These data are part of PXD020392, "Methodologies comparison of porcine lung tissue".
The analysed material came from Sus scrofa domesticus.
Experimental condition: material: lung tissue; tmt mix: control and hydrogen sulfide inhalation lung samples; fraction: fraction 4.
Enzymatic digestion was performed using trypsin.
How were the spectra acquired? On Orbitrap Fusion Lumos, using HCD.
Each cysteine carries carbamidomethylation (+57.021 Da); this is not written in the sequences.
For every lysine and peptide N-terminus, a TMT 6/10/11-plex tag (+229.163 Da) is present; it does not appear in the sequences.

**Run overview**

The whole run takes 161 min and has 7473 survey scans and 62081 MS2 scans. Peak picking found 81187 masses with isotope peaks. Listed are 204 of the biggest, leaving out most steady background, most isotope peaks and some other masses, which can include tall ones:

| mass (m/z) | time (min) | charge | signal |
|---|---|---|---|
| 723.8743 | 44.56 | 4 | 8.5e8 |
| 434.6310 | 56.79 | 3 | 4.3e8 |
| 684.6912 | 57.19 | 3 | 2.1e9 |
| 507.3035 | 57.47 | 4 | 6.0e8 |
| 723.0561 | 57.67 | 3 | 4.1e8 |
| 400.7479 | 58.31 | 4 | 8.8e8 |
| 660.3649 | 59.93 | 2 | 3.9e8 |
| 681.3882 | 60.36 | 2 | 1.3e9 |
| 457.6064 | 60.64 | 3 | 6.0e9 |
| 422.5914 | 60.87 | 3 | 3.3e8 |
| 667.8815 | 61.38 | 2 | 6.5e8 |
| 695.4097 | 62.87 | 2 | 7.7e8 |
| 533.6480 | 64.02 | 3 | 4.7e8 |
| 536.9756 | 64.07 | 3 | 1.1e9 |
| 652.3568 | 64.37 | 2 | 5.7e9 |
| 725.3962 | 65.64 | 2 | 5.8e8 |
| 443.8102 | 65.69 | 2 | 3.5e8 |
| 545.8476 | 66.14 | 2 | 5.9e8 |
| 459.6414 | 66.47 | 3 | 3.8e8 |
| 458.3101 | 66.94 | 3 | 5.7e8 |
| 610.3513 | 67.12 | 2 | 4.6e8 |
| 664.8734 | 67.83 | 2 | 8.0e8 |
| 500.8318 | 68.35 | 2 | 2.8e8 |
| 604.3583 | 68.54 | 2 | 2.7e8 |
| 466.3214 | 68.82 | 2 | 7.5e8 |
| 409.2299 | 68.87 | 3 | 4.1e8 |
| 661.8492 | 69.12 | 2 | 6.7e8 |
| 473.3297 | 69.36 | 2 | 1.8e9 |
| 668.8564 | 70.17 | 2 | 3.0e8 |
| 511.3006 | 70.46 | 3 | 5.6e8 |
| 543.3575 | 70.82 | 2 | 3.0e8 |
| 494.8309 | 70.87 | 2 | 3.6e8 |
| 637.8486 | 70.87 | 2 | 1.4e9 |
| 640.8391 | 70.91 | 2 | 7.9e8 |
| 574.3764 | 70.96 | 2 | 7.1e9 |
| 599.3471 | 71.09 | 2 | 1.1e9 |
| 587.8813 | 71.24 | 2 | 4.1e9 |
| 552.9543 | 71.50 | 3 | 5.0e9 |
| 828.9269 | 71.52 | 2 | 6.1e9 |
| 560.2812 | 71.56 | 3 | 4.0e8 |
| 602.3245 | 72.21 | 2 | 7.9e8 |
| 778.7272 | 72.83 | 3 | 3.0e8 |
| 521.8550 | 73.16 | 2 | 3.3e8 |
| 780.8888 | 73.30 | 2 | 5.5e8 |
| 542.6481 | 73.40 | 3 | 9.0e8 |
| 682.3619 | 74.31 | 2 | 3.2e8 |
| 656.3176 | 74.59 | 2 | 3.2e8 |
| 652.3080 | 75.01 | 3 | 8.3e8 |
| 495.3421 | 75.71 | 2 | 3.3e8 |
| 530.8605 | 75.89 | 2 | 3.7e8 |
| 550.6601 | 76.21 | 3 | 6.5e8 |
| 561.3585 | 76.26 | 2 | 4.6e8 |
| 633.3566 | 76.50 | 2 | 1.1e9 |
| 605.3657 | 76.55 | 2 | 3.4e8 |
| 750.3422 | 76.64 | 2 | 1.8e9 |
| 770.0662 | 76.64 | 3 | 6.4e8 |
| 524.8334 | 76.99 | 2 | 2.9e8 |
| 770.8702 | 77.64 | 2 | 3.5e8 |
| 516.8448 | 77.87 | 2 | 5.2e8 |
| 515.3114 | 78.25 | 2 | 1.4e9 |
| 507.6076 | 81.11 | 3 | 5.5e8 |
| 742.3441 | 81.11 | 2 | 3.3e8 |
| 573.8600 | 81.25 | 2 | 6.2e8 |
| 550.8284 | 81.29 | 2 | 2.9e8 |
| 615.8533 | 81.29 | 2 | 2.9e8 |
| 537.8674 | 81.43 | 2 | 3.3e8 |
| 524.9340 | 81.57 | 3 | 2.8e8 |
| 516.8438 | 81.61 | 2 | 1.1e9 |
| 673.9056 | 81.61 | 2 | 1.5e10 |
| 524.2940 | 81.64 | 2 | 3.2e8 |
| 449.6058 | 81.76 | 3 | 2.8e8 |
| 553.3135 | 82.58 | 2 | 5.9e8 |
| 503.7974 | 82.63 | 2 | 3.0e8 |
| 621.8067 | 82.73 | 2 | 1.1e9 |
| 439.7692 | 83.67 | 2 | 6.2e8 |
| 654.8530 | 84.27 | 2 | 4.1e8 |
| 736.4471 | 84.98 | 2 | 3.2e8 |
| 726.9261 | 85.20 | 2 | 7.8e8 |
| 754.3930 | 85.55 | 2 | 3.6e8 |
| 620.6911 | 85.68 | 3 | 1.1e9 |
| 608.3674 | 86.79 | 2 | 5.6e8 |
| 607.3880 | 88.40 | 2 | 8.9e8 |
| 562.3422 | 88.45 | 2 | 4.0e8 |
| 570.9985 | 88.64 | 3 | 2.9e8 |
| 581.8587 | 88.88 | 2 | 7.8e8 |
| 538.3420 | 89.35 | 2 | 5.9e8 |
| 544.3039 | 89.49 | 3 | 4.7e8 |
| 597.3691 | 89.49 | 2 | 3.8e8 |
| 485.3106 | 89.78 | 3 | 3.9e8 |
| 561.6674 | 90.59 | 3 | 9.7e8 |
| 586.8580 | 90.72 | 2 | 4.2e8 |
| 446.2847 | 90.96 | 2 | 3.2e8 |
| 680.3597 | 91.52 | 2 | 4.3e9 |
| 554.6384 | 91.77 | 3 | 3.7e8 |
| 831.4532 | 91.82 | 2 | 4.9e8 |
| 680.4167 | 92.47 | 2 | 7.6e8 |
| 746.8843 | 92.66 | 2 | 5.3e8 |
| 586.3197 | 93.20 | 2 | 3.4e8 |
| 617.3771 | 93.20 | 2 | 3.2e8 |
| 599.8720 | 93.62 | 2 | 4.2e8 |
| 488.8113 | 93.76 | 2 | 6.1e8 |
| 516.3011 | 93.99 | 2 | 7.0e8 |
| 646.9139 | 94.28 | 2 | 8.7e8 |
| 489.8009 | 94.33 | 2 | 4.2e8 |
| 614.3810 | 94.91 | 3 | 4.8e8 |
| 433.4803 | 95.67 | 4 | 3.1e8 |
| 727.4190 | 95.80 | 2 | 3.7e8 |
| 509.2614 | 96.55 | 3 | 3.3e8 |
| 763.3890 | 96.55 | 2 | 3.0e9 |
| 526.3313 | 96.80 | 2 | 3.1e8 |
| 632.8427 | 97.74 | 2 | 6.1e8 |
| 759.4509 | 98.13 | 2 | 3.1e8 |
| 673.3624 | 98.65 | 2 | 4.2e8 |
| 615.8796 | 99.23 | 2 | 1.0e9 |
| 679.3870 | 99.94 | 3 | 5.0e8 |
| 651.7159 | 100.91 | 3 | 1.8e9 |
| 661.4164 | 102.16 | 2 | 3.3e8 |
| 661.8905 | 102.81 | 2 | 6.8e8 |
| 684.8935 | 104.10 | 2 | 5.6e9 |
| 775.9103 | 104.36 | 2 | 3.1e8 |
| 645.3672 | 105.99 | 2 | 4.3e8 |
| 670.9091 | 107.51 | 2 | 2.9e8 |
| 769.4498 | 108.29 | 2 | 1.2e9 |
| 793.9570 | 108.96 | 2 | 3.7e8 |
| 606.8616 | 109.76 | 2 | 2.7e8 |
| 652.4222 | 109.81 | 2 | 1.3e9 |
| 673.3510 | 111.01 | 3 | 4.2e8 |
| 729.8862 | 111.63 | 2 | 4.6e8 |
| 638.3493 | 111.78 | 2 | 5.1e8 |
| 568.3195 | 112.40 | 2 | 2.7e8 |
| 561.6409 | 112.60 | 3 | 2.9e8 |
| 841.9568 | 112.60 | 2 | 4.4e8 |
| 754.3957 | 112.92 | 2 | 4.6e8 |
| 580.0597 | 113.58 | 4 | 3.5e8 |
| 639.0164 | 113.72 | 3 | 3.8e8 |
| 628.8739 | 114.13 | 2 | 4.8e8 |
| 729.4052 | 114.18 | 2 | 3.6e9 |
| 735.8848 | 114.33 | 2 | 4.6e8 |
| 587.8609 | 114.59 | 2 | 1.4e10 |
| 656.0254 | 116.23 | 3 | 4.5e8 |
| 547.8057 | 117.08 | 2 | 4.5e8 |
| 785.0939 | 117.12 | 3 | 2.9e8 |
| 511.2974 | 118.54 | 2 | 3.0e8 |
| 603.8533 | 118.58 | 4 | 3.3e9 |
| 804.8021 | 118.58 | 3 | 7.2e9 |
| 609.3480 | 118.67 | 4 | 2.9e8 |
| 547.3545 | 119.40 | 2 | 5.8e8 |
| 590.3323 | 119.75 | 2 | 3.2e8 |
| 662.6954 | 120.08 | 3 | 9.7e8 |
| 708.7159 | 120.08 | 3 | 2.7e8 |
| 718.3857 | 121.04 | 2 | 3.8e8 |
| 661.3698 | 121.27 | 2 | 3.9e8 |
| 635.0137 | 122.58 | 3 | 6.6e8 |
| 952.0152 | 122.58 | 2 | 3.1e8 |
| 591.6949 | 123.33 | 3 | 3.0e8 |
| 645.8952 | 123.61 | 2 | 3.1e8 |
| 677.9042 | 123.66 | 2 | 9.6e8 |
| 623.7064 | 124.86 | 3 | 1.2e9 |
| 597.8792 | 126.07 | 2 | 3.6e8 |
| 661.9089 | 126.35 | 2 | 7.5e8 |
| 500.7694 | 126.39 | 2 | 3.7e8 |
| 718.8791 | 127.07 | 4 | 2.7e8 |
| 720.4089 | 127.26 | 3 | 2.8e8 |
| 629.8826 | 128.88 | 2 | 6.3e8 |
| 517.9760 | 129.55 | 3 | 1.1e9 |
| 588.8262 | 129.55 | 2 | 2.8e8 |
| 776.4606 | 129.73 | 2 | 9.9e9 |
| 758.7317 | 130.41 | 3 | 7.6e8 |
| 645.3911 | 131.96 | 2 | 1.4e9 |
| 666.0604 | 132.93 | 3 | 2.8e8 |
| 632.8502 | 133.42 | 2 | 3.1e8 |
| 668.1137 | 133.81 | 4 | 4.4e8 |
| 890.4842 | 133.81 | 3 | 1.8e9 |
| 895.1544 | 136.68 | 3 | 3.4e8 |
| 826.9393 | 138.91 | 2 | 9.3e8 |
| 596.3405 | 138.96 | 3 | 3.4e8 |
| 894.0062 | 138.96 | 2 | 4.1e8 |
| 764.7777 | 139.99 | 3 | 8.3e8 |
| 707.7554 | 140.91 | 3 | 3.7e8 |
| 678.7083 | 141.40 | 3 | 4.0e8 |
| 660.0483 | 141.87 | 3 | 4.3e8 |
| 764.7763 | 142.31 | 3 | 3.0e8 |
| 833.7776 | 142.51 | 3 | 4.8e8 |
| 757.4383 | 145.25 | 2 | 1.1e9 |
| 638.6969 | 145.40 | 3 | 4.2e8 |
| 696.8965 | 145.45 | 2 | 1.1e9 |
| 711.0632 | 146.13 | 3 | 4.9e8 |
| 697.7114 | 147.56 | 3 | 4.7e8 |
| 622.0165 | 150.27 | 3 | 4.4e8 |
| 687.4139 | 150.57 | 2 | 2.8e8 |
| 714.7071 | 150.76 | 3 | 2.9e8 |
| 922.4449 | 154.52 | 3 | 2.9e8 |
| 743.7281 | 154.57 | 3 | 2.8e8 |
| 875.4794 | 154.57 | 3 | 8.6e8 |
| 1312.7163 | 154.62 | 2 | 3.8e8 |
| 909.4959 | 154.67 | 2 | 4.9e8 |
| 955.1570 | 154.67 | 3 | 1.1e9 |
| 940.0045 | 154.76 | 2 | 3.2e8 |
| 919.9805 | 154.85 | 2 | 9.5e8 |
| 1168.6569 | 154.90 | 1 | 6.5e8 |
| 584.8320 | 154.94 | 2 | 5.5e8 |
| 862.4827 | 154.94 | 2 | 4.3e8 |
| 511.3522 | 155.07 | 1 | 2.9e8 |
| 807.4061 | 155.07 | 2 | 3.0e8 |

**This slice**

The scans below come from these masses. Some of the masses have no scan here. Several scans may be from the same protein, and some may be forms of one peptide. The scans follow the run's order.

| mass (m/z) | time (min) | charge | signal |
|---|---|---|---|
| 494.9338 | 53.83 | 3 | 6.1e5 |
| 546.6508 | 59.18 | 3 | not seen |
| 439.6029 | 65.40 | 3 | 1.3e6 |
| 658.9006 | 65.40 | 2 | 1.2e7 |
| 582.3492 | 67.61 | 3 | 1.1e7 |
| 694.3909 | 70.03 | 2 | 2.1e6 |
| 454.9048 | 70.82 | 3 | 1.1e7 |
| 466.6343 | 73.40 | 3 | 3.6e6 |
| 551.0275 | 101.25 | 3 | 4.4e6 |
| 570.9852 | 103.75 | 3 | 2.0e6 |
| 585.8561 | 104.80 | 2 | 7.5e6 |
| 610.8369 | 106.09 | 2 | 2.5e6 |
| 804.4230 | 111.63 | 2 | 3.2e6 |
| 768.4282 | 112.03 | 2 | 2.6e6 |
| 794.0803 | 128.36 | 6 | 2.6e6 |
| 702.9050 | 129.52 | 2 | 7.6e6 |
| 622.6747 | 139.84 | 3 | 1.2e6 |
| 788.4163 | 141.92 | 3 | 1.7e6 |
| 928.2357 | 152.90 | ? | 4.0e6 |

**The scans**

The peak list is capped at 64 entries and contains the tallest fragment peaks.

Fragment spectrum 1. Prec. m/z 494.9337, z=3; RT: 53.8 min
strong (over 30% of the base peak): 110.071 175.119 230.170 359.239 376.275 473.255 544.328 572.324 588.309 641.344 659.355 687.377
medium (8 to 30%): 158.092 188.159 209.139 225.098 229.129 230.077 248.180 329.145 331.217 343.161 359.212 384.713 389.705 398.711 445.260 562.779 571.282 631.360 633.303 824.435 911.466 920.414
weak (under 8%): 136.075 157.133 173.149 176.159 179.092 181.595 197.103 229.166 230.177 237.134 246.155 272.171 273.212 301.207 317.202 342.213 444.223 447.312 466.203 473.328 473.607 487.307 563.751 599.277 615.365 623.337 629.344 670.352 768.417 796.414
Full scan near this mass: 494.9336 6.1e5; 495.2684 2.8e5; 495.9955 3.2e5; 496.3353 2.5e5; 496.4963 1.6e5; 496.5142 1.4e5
Best match: ENVSHVNDLAR, probability 0.99
From: Dystrophin (DMD, Q5GN48)
Ions assigned: 110.071 [imm H], 158.092 [y(1)-NH3], 175.119 [y(1)], 197.103 [int(SH-CO)], 209.139 [int(HV-CO)], 225.098 [int(SH)], 229.129 [y(2)-NH3], 230.077 [int(ND)], 230.170 [whole tag], 237.134 [int(HV)], 246.155 [y(2)], 329.145 [int(VND)], 331.217 [a(1)], 342.213 [y(3)-NH3], 343.161 [int(NDL)], 359.212 [b(1)], 359.239 [y(3)], 389.705 [b(5)-H2O²⁺], 398.711 [b(5)²⁺], 445.260 [a(2)], 466.203 [int(HVND)], 473.255 [b(2)], 544.328 [a(3)], 562.779 [b(8)²⁺], 571.282 [y(5)-NH3], 572.324 [b(3)], 588.309 [y(5)], 631.360 [a(4)], 641.344 [b(4)-H2O], 659.355 [b(4)], 670.352 [y(6)-NH3], 687.377 [y(6)], 768.417 [a(5)], 796.414 [b(5)], 824.435 [y(7)], 911.466 [y(8)]

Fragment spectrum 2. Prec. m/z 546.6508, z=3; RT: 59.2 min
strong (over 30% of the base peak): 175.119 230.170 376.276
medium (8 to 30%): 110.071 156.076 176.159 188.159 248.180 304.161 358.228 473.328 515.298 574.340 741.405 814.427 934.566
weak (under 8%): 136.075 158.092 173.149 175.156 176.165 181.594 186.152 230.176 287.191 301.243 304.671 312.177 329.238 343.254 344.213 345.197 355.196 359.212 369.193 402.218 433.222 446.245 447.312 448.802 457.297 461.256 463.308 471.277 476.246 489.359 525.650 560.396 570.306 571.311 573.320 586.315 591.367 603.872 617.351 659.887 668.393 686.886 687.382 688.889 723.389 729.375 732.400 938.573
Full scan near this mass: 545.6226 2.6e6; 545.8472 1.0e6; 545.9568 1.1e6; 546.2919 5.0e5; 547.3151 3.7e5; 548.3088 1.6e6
Best match: no confident match

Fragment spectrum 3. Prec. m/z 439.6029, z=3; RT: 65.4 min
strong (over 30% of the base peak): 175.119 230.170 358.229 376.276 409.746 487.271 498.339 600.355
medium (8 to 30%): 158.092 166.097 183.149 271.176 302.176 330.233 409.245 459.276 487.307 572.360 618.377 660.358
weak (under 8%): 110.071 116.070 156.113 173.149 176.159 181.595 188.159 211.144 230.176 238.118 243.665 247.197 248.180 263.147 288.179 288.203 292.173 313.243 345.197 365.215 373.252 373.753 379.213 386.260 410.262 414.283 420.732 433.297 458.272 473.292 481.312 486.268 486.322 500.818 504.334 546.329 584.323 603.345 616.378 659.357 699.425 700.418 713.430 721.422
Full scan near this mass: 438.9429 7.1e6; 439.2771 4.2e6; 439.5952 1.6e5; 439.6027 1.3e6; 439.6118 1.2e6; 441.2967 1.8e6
Best match: QELVNQK, probability 0.98
From: Phosphatidylinositol transfer protein alpha isoform (PITPNA, A0A0B8RTD1)
Ions assigned: 230.170 [whole tag], 330.233 [a(1)], 358.229 [b(1)], 376.276 [y(1)], 459.276 [a(2)], 486.322 [y(2)-H2O], 487.271 [b(2)], 487.307 [y(2)-NH3], 504.334 [y(2)], 572.360 [a(3)], 600.355 [b(3)], 618.377 [y(3)], 699.425 [b(4)], 700.418 [y(4)-NH3]

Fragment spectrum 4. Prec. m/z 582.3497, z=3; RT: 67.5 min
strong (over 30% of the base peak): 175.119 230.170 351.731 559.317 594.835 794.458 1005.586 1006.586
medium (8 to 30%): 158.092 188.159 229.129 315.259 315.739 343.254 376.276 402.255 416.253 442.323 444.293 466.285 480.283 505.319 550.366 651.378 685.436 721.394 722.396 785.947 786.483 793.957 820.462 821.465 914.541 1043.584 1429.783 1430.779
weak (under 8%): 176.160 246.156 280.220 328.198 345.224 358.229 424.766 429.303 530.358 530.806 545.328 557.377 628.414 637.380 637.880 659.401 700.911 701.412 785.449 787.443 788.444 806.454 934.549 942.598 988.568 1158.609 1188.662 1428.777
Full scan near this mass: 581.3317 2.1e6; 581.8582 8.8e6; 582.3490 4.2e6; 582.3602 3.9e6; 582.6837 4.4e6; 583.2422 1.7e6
Best match: KDEQTGAIVVAR, probability 0.99
From: MAGUK p55 subfamily member 7 (MPP7, A0A8D0Q0D9)
Ions assigned: 158.092 [y(1)-NH3], 175.119 [y(1)], 229.129 [y(2)-NH3], 230.170 [whole tag], 246.156 [y(2)], 328.198 [y(3)-NH3], 345.224 [y(3)], 351.731 [b(2)²⁺], 416.253 [b(3)²⁺], 444.293 [y(4)], 480.283 [b(4)²⁺], 530.806 [b(5)²⁺], 557.377 [y(5)], 559.317 [b(6)²⁺], 594.835 [b(7)²⁺], 628.414 [y(6)], 651.378 [b(8)²⁺], 685.436 [y(7)], 700.911 [b(9)²⁺], 701.412 [b(9)²⁺ isotope], 786.483 [y(8)], 914.541 [y(9)], 1043.584 [y(10)], 1158.609 [y(11)], 1188.662 [b(7)]

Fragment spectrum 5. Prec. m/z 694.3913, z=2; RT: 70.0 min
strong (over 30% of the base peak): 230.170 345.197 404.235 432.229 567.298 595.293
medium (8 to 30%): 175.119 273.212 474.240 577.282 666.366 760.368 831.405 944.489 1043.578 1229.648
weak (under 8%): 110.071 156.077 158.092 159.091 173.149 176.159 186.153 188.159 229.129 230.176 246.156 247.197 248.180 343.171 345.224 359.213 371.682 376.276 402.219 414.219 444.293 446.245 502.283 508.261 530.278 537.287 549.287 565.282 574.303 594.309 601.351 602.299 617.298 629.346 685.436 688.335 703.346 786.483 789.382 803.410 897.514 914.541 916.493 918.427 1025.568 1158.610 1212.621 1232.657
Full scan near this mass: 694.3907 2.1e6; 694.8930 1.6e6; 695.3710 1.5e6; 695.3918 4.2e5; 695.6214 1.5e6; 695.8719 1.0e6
Relative to scan 4, this peptide measures about 357.26 Da lighter. Shared peaks include scan 4's y(1), y(2), y(3), y(4), y(7), y(8) and y(9). Shifted by that mass: that scan's b(7) to 831.405 (b(6) here).
Best match: DEQTGAIVVAR, probability 0.99
From: MAGUK p55 subfamily member 7 (MPP7, A0A8D0Q0D9)
Ions assigned: 158.092 [y(1)-NH3], 175.119 [y(1)], 229.129 [y(2)-NH3], 230.170 [whole tag], 246.156 [y(2)], 345.197 [b(1)], 345.224 [y(3)], 444.293 [y(4)], 446.245 [a(2)], 474.240 [b(2)], 574.303 [a(3)], 602.299 [b(3)], 685.436 [y(7)], 703.346 [b(4)], 760.368 [b(5)], 786.483 [y(8)], 803.410 [a(6)], 831.405 [b(6)], 897.514 [y(9)-NH3], 914.541 [y(9)], 916.493 [a(7)], 944.489 [b(7)], 1025.568 [y(10)-H2O]

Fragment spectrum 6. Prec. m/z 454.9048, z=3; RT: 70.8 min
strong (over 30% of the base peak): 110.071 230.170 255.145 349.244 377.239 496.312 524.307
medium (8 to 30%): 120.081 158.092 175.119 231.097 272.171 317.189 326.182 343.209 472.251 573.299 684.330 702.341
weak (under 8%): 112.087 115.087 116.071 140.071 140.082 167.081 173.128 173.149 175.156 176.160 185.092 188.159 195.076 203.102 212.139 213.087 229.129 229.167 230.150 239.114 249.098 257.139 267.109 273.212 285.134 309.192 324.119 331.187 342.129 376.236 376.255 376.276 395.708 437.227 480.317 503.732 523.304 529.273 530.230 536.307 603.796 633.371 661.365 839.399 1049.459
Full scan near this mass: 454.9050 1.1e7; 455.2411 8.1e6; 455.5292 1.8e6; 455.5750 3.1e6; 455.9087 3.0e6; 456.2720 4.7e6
Best match: FFHETEAPR, probability 0.99
From: NADH dehydrogenase [ubiquinone] 1 alpha subcomplex subunit 6 (A0A8D1W6V0)
Ions assigned: 110.071 [imm H], 112.087 [imm R-NH3], 120.081 [imm F], 158.092 [y(1)-NH3], 175.119 [y(1)], 203.102 [int(ET-CO)], 213.087 [int(ET-H2O)], 230.170 [whole tag], 231.097 [int(ET)], 239.114 [int(HE-CO)], 249.098 [int(HE-H2O)], 255.145 [y(2)-NH3], 257.139 [int(FH-CO)], 267.109 [int(HE)], 272.171 [y(2)], 285.134 [int(FH)], 326.182 [y(3)-NH3], 331.187 [b(3)²⁺], 343.209 [y(3)], 349.244 [a(1)], 377.239 [b(1)], 395.708 [b(4)²⁺], 437.227 [b(5)-H2O²⁺], 472.251 [y(4)], 496.312 [a(2)], 524.307 [b(2)], 573.299 [y(5)], 633.371 [a(3)], 661.365 [b(3)], 684.330 [y(6)-H2O], 702.341 [y(6)], 839.399 [y(7)]

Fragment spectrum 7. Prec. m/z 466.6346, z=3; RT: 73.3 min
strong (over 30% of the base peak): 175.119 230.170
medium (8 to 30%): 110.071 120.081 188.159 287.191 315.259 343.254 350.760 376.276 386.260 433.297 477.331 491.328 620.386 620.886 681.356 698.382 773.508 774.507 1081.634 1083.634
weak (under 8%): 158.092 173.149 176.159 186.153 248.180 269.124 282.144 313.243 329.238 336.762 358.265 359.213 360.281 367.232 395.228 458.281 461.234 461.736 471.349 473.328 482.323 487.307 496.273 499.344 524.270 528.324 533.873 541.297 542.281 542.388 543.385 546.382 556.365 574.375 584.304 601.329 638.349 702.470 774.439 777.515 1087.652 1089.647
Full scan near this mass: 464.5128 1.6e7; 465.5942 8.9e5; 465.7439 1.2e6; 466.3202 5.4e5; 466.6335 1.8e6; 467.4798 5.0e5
Best match: IKPPSIER, probability 0.99
From: MAGUK p55 subfamily member 7 (MPP7, A0A8D0Q0D9)
Ions assigned: 158.092 [y(1)-NH3], 175.119 [y(1)], 230.170 [whole tag], 282.144 [int(PPS)], 315.259 [a(1)], 343.254 [b(1)], 350.760 [b(2)²⁺], 395.228 [int(PPSI)], 482.323 [b(5)-H2O²⁺], 491.328 [b(5)²⁺], 524.270 [int(PPSIE)], 528.324 [y(7)²⁺], 584.304 [y(5)-NH3], 601.329 [y(5)], 681.356 [y(6)-NH3], 698.382 [y(6)]

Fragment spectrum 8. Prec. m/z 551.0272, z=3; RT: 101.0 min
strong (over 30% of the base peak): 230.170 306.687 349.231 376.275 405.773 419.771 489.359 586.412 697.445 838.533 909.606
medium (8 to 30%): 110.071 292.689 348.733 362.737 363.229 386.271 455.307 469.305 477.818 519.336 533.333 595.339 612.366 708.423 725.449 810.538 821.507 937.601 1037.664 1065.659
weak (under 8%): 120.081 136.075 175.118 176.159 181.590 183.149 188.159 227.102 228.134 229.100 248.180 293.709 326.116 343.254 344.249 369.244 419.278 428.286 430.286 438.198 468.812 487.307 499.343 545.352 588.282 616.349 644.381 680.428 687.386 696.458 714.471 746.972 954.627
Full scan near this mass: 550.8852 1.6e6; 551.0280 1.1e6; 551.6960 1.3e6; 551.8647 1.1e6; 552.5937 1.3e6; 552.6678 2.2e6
Best match: RPEILVQPLK, probability 0.99
From: MAGUK p55 subfamily member 7 (MPP7, A0A8D0Q0D9)
Ions assigned: 227.102 [int(PE)], 228.134 [int(VQ)], 230.170 [whole tag], 293.709 [y(3)²⁺], 306.687 [b(3)²⁺], 363.229 [b(4)²⁺], 376.275 [y(1)], 386.271 [b(1)], 419.771 [b(5)²⁺], 469.305 [b(6)²⁺], 489.359 [y(2)], 533.333 [b(7)²⁺], 545.352 [prec-NH3³⁺], 586.412 [y(3)], 595.339 [b(3)-NH3], 612.366 [b(3)], 696.458 [y(4)-H2O], 697.445 [y(4)-NH3], 708.423 [b(4)-NH3], 714.471 [y(4)], 725.449 [b(4)], 810.538 [a(5)], 821.507 [b(5)-NH3], 838.533 [b(5)], 909.606 [a(6)], 937.601 [b(6)], 1037.664 [a(7)], 1065.659 [b(7)]

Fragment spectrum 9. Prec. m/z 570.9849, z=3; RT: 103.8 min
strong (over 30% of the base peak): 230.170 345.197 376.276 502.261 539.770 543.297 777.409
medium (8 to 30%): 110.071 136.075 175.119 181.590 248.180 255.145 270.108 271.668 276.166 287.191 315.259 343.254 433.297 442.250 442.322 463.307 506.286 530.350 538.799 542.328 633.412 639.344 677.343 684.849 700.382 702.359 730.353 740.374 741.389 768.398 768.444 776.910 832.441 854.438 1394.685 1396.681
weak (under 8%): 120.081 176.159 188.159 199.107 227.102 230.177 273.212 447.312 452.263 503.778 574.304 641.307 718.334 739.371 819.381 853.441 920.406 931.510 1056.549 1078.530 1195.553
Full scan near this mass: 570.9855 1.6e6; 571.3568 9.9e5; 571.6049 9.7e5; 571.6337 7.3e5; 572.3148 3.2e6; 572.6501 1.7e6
Best match: LNQDQLDAVSK and a sodium ion in place of a proton (+21.982 Da), position not fixed by the fragments, probability 0.90
From: Cell cycle associated protein 1 (CAPRIN1, A0A8D1YAQ3)
Ions assigned: 230.170 [whole tag], 315.259 [a(1)], 343.254 [b(1)], 376.276 [y(1)], 463.307 [y(2)], 506.286 [y(7)²⁺], 633.412 [y(4)], 684.849 [y(10)²⁺], 700.382 [b(4)], 1078.530 [b(7)]

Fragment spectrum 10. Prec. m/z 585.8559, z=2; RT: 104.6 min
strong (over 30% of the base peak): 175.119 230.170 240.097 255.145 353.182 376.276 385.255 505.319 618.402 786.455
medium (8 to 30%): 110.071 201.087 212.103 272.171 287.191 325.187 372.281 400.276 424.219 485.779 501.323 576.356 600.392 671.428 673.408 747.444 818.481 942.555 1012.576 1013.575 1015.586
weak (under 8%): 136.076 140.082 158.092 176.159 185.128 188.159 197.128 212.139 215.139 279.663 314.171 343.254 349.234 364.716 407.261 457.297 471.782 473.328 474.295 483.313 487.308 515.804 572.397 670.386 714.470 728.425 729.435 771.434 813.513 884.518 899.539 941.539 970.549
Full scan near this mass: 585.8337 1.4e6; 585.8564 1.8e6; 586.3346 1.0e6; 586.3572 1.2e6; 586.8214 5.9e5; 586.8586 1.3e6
Best match: GLTVADIPR, probability 0.99
From: 1-acyl-sn-glycerol-3-phosphate acyltransferase (AGPAT2, A0A0B8RW41)
Ions assigned: 158.092 [y(1)-NH3], 175.119 [y(1)], 197.128 [int(LT-H2O)], 215.139 [int(LT)], 230.170 [whole tag], 255.145 [y(2)-NH3], 272.171 [y(2)], 287.191 [b(1)], 372.281 [a(2)], 385.255 [y(3)], 400.276 [b(2)], 473.328 [a(3)], 483.313 [b(3)-H2O], 501.323 [b(3)], 572.397 [a(4)], 600.392 [b(4)], 670.386 [y(6)], 671.428 [b(5)], 771.434 [y(7)], 786.455 [b(6)], 884.518 [y(8)], 899.539 [b(7)]

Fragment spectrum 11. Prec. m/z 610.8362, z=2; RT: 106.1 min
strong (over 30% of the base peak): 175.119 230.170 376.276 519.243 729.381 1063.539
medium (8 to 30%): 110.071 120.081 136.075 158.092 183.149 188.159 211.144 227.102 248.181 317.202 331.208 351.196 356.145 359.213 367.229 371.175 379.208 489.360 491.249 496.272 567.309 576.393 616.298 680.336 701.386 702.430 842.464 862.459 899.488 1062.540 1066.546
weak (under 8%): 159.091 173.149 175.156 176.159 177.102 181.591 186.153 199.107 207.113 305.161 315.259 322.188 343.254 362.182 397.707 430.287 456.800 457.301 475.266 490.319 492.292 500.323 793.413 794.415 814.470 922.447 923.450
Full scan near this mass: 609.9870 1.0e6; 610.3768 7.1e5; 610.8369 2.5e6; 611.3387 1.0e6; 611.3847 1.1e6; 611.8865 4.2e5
Best match: ECPIIGFR, probability 0.99
From: Dystrophin (DMD, Q5GN48)
Ions assigned: 120.081 [imm F], 158.092 [y(1)-NH3], 175.119 [y(1)], 230.170 [whole tag], 305.161 [y(2)-NH3], 322.188 [y(2)], 359.213 [b(1)], 362.182 [y(3)-NH3], 371.175 [int(CPI)], 379.208 [y(3)], 475.266 [y(4)-NH3], 491.249 [a(2)], 492.292 [y(4)], 519.243 [b(2)], 616.298 [b(3)], 701.386 [a(4)], 702.430 [y(6)], 729.381 [b(4)], 814.470 [a(5)], 842.464 [b(5)], 862.459 [y(7)], 899.488 [b(6)]
Probable co-eluting peptide: HEAPEELLAYDGVR, 3+, precursor 609.99. Ions: 331.208 [y(3)], 496.272 [b(2)], 567.309 [b(3)], 680.336 [y(6)], 922.447 [b(6)]

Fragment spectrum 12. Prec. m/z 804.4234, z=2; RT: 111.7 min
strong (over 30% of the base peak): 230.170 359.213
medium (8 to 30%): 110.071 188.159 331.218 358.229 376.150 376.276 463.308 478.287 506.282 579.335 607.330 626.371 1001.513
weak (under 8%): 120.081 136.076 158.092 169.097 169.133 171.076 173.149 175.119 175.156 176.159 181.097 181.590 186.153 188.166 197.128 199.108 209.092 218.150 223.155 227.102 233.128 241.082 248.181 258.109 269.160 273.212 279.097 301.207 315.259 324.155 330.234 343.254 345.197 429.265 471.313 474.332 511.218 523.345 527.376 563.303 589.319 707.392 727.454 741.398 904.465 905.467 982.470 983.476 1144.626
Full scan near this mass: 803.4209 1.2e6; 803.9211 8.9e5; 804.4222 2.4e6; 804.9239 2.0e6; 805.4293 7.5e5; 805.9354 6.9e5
Best match: EFTPYDYSK, probability 0.99
From: Exosome complex component 10 (EXOSC10, A0A8W4FD47)
Ions assigned: 120.081 [imm F], 136.076 [imm Y], 230.170 [whole tag], 331.218 [a(1)], 359.213 [b(1)], 376.150 [int(PYD)], 376.276 [y(1)], 463.308 [y(2)], 478.287 [a(2)], 506.282 [b(2)], 579.335 [a(3)], 589.319 [b(3)-H2O], 607.330 [b(3)], 626.371 [y(3)], 741.398 [y(4)], 904.465 [y(5)], 982.470 [b(6)], 1001.513 [y(6)]

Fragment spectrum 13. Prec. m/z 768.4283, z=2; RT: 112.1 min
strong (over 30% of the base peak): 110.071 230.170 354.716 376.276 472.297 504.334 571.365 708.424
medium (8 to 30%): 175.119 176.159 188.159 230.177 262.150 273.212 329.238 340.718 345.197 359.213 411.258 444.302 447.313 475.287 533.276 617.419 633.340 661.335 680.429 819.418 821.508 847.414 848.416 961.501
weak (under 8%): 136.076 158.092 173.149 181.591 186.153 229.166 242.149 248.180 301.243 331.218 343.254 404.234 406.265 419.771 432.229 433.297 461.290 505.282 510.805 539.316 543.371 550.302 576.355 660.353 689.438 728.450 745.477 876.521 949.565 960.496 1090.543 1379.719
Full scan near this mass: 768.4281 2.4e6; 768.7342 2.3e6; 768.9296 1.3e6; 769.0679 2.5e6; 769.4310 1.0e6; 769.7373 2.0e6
Best match: DSTQWLEAK, probability 0.99
From: Dystrophin (DMD, Q5GN48)
Ions assigned: 230.170 [whole tag], 345.197 [b(1)], 376.276 [y(1)], 404.234 [a(2)], 432.229 [b(2)], 447.313 [y(2)], 505.282 [a(3)], 533.276 [b(3)], 576.355 [y(3)], 633.340 [a(4)], 661.335 [b(4)], 689.438 [y(4)], 819.418 [a(5)], 847.414 [b(5)], 848.416 [b(5) isotope], 960.496 [b(6)]

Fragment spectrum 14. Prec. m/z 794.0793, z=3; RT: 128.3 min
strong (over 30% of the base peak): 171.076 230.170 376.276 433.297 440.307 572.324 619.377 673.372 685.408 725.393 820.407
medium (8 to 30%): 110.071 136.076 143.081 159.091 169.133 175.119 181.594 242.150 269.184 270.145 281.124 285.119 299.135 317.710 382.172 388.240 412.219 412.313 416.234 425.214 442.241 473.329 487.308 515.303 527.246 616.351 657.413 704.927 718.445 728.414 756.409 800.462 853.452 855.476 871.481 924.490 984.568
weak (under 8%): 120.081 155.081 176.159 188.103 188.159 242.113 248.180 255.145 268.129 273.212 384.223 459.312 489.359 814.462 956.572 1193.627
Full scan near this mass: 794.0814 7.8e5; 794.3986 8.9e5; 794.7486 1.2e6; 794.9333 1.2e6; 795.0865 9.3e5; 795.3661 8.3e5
Best match: SAVEGM(+15.99)PSNLDSEVVWGK selected as M+1, probability 0.90; or SAVEGM(+15.99)PSN(+0.98)LDSEVVWGK, probability 0.10
The 1 Da shift has two readings: isotope or deamidation.
From: Dystrophin (DMD, Q5GN48)
Ions assigned (first sequence): 159.091 [imm W], 230.170 [whole tag], 281.124 [int(PSN-H2O)], 299.135 [int(PSN)], 376.276 [y(1)], 388.240 [b(2)], 412.219 [int(PSNL)], 433.297 [y(2)], 459.312 [a(3)], 487.308 [b(3)], 527.246 [int(PSNLD)], 616.351 [b(4)], 619.377 [y(3)], 673.372 [b(5)], 718.445 [y(4)], 756.409 [b(6)-CH4SO], 820.407 [b(6)]

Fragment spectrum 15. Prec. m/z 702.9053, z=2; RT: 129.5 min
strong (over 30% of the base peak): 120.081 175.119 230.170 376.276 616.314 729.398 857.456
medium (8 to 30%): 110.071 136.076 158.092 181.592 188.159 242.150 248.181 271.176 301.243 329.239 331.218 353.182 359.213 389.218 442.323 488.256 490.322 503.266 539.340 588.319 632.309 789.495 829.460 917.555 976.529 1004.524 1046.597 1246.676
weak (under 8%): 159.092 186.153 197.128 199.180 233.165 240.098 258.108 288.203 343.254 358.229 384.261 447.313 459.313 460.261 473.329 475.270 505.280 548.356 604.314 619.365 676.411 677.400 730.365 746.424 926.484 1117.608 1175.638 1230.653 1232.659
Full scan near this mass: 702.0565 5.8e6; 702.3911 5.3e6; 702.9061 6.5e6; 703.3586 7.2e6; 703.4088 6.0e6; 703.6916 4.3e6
Best match: EEQLQFLIR, probability 0.99
From: Phosphatidate cytidylyltransferase (CDS1, A0A8D0WD72)
Ions assigned: 120.081 [imm F], 158.092 [y(1)-NH3], 175.119 [y(1)], 230.170 [whole tag], 240.098 [int(EQ-H2O)], 242.150 [int(QL)], 258.108 [int(EQ)], 271.176 [y(2)-NH3], 288.203 [y(2)], 331.218 [a(1)], 359.213 [b(1)], 384.261 [y(3)-NH3], 389.218 [int(LQF)], 460.261 [a(2)], 488.256 [b(2)], 548.356 [y(4)], 588.319 [a(3)], 616.314 [b(3)], 676.411 [y(5)], 729.398 [b(4)], 789.495 [y(6)], 829.460 [a(5)], 857.456 [b(5)], 917.555 [y(7)], 976.529 [a(6)], 1004.524 [b(6)], 1046.597 [y(8)], 1117.608 [b(7)]

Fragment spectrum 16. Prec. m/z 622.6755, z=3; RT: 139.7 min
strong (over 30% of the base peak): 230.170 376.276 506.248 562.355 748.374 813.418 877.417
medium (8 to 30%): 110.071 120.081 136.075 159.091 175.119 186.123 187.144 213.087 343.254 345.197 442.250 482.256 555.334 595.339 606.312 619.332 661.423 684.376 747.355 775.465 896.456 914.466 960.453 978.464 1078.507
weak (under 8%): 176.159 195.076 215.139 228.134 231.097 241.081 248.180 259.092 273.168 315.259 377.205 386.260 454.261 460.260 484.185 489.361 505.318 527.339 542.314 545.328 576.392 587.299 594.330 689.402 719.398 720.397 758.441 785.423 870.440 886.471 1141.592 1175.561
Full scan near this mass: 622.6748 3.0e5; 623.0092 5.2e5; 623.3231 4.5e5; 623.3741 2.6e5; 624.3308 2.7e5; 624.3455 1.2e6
Best match: M(+15.99)ELEETINVWK, probability 0.99
From: NADH dehydrogenase [ubiquinone] 1 alpha subcomplex subunit 6 (A0A8D1W6V0)
Ions assigned: 159.091 [imm W], 187.144 [int(TI-CO)], 213.087 [int(ET-H2O)], 215.139 [int(TI)], 228.134 [int(IN)], 230.170 [whole tag], 231.097 [int(ET)], 241.081 [int(EE-H2O)], 259.092 [int(EE)], 273.168 [y(2)-NH3²⁺], 376.276 [y(1)], 377.205 [b(1)], 442.250 [b(2)-CH4SO], 454.261 [y(9)³⁺], 506.248 [b(2)], 545.328 [y(2)-NH3], 555.334 [b(3)-CH4SO], 562.355 [y(2)], 619.332 [b(3)], 661.423 [y(3)], 684.376 [b(4)-CH4SO], 748.374 [b(4)], 758.441 [y(4)-NH3], 775.465 [y(4)], 813.418 [b(5)-CH4SO], 877.417 [b(5)], 914.466 [b(6)-CH4SO], 960.453 [b(6)-H2O], 978.464 [b(6)], 1141.592 [b(8)-CH4SO]

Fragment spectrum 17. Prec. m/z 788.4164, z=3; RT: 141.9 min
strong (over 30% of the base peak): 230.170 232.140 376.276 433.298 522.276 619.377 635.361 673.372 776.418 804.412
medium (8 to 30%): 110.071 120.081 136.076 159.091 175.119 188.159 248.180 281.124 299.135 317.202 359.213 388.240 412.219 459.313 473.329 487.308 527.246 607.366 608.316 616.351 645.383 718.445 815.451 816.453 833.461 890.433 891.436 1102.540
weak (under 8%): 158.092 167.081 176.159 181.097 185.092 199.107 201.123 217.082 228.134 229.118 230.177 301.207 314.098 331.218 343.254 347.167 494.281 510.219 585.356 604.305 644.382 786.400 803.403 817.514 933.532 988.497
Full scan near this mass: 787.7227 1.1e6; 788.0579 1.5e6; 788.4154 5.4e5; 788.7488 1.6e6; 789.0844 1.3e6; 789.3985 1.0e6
Best match: SAVEGMPSNLDSEVVWGK, probability 0.99
From: Dystrophin (DMD, Q5GN48)
Ions assigned: 159.091 [imm W], 167.081 [int(PS-H2O)], 185.092 [int(PS)], 201.123 [int(VE-CO)], 217.082 [int(SE)], 228.134 [int(NL)], 229.118 [int(VE)], 230.170 [whole tag], 281.124 [int(PSN-H2O)], 299.135 [int(PSN)], 317.202 [b(1)], 376.276 [y(1)], 388.240 [b(2)], 412.219 [int(PSNL)], 433.298 [y(2)], 459.313 [a(3)], 487.308 [b(3)], 527.246 [int(PSNLD)], 616.351 [b(4)], 619.377 [y(3)], 673.372 [b(5)], 718.445 [y(4)], 776.418 [a(6)], 786.400 [b(6)-H2O], 804.412 [b(6)], 817.514 [y(5)], 988.497 [b(8)], 1102.540 [b(9)]
Probable co-eluting peptide: EYIPTVFDNYSAQSAVDGR, 3+, precursor 787.72. Ions: 175.119 [y(1)], 232.140 [y(2)], 347.167 [y(3)], 522.276 [b(2)], 604.305 [y(6)], 635.361 [b(3)], 803.403 [y(8)], 833.461 [b(5)], 890.433 [y(9)]

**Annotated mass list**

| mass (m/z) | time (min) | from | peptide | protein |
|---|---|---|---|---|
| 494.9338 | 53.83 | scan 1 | ENVSHVNDLAR | DMD |
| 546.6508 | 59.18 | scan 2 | not assigned | - |
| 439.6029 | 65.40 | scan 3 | QELVNQK | PITPNA |
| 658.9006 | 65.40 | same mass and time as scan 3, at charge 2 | QELVNQK | PITPNA |
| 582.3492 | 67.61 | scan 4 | KDEQTGAIVVAR | MPP7 |
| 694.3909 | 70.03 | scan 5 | DEQTGAIVVAR | MPP7 |
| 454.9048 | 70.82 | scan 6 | FFHETEAPR | NADH dehydrogenase [ubiquinone] 1 alpha subcomplex subunit 6 (A0A8D1W6V0) |
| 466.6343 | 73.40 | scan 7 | IKPPSIER | MPP7 |
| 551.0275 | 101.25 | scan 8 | RPEILVQPLK | MPP7 |
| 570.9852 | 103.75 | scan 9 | LNQDQLDAVSK and a sodium ion in place of a proton (+21.982 Da), position not fixed by the fragments | CAPRIN1 |
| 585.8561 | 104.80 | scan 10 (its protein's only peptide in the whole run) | GLTVADIPR | AGPAT2 (rests on one peptide) |
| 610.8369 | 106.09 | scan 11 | ECPIIGFR | DMD |
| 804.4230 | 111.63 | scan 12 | EFTPYDYSK | EXOSC10 |
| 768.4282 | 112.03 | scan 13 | DSTQWLEAK | DMD |
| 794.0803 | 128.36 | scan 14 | SAVEGM(+15.99)PSNLDSEVVWGK selected as M+1 | DMD |
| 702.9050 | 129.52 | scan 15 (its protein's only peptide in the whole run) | EEQLQFLIR | CDS1 (rests on one peptide) |
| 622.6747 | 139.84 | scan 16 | M(+15.99)ELEETINVWK | NADH dehydrogenase [ubiquinone] 1 alpha subcomplex subunit 6 (A0A8D1W6V0) |
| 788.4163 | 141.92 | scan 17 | SAVEGMPSNLDSEVVWGK | DMD |
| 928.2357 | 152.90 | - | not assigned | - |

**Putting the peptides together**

- Scans 1, 11, 13, 14 and 17: 4 peptides of Dystrophin (DMD, Q5GN48). These scans cover residues 1594-1611, 2570-2578, 2979-2989 and 3307-3314 of its 3674 residues.
- Scans 4, 5, 7 and 8: 4 peptides of MAGUK p55 subfamily member 7 (MPP7, A0A8D0Q0D9). These scans cover residues 309-320, 456-465 and 640-647 of its 730 residues.
- Scans 6 and 16: 2 peptides of NADH dehydrogenase [ubiquinone] 1 alpha subcomplex subunit 6 (A0A8D1W6V0). These scans cover residues 114-124 and 132-140 of its 154 residues.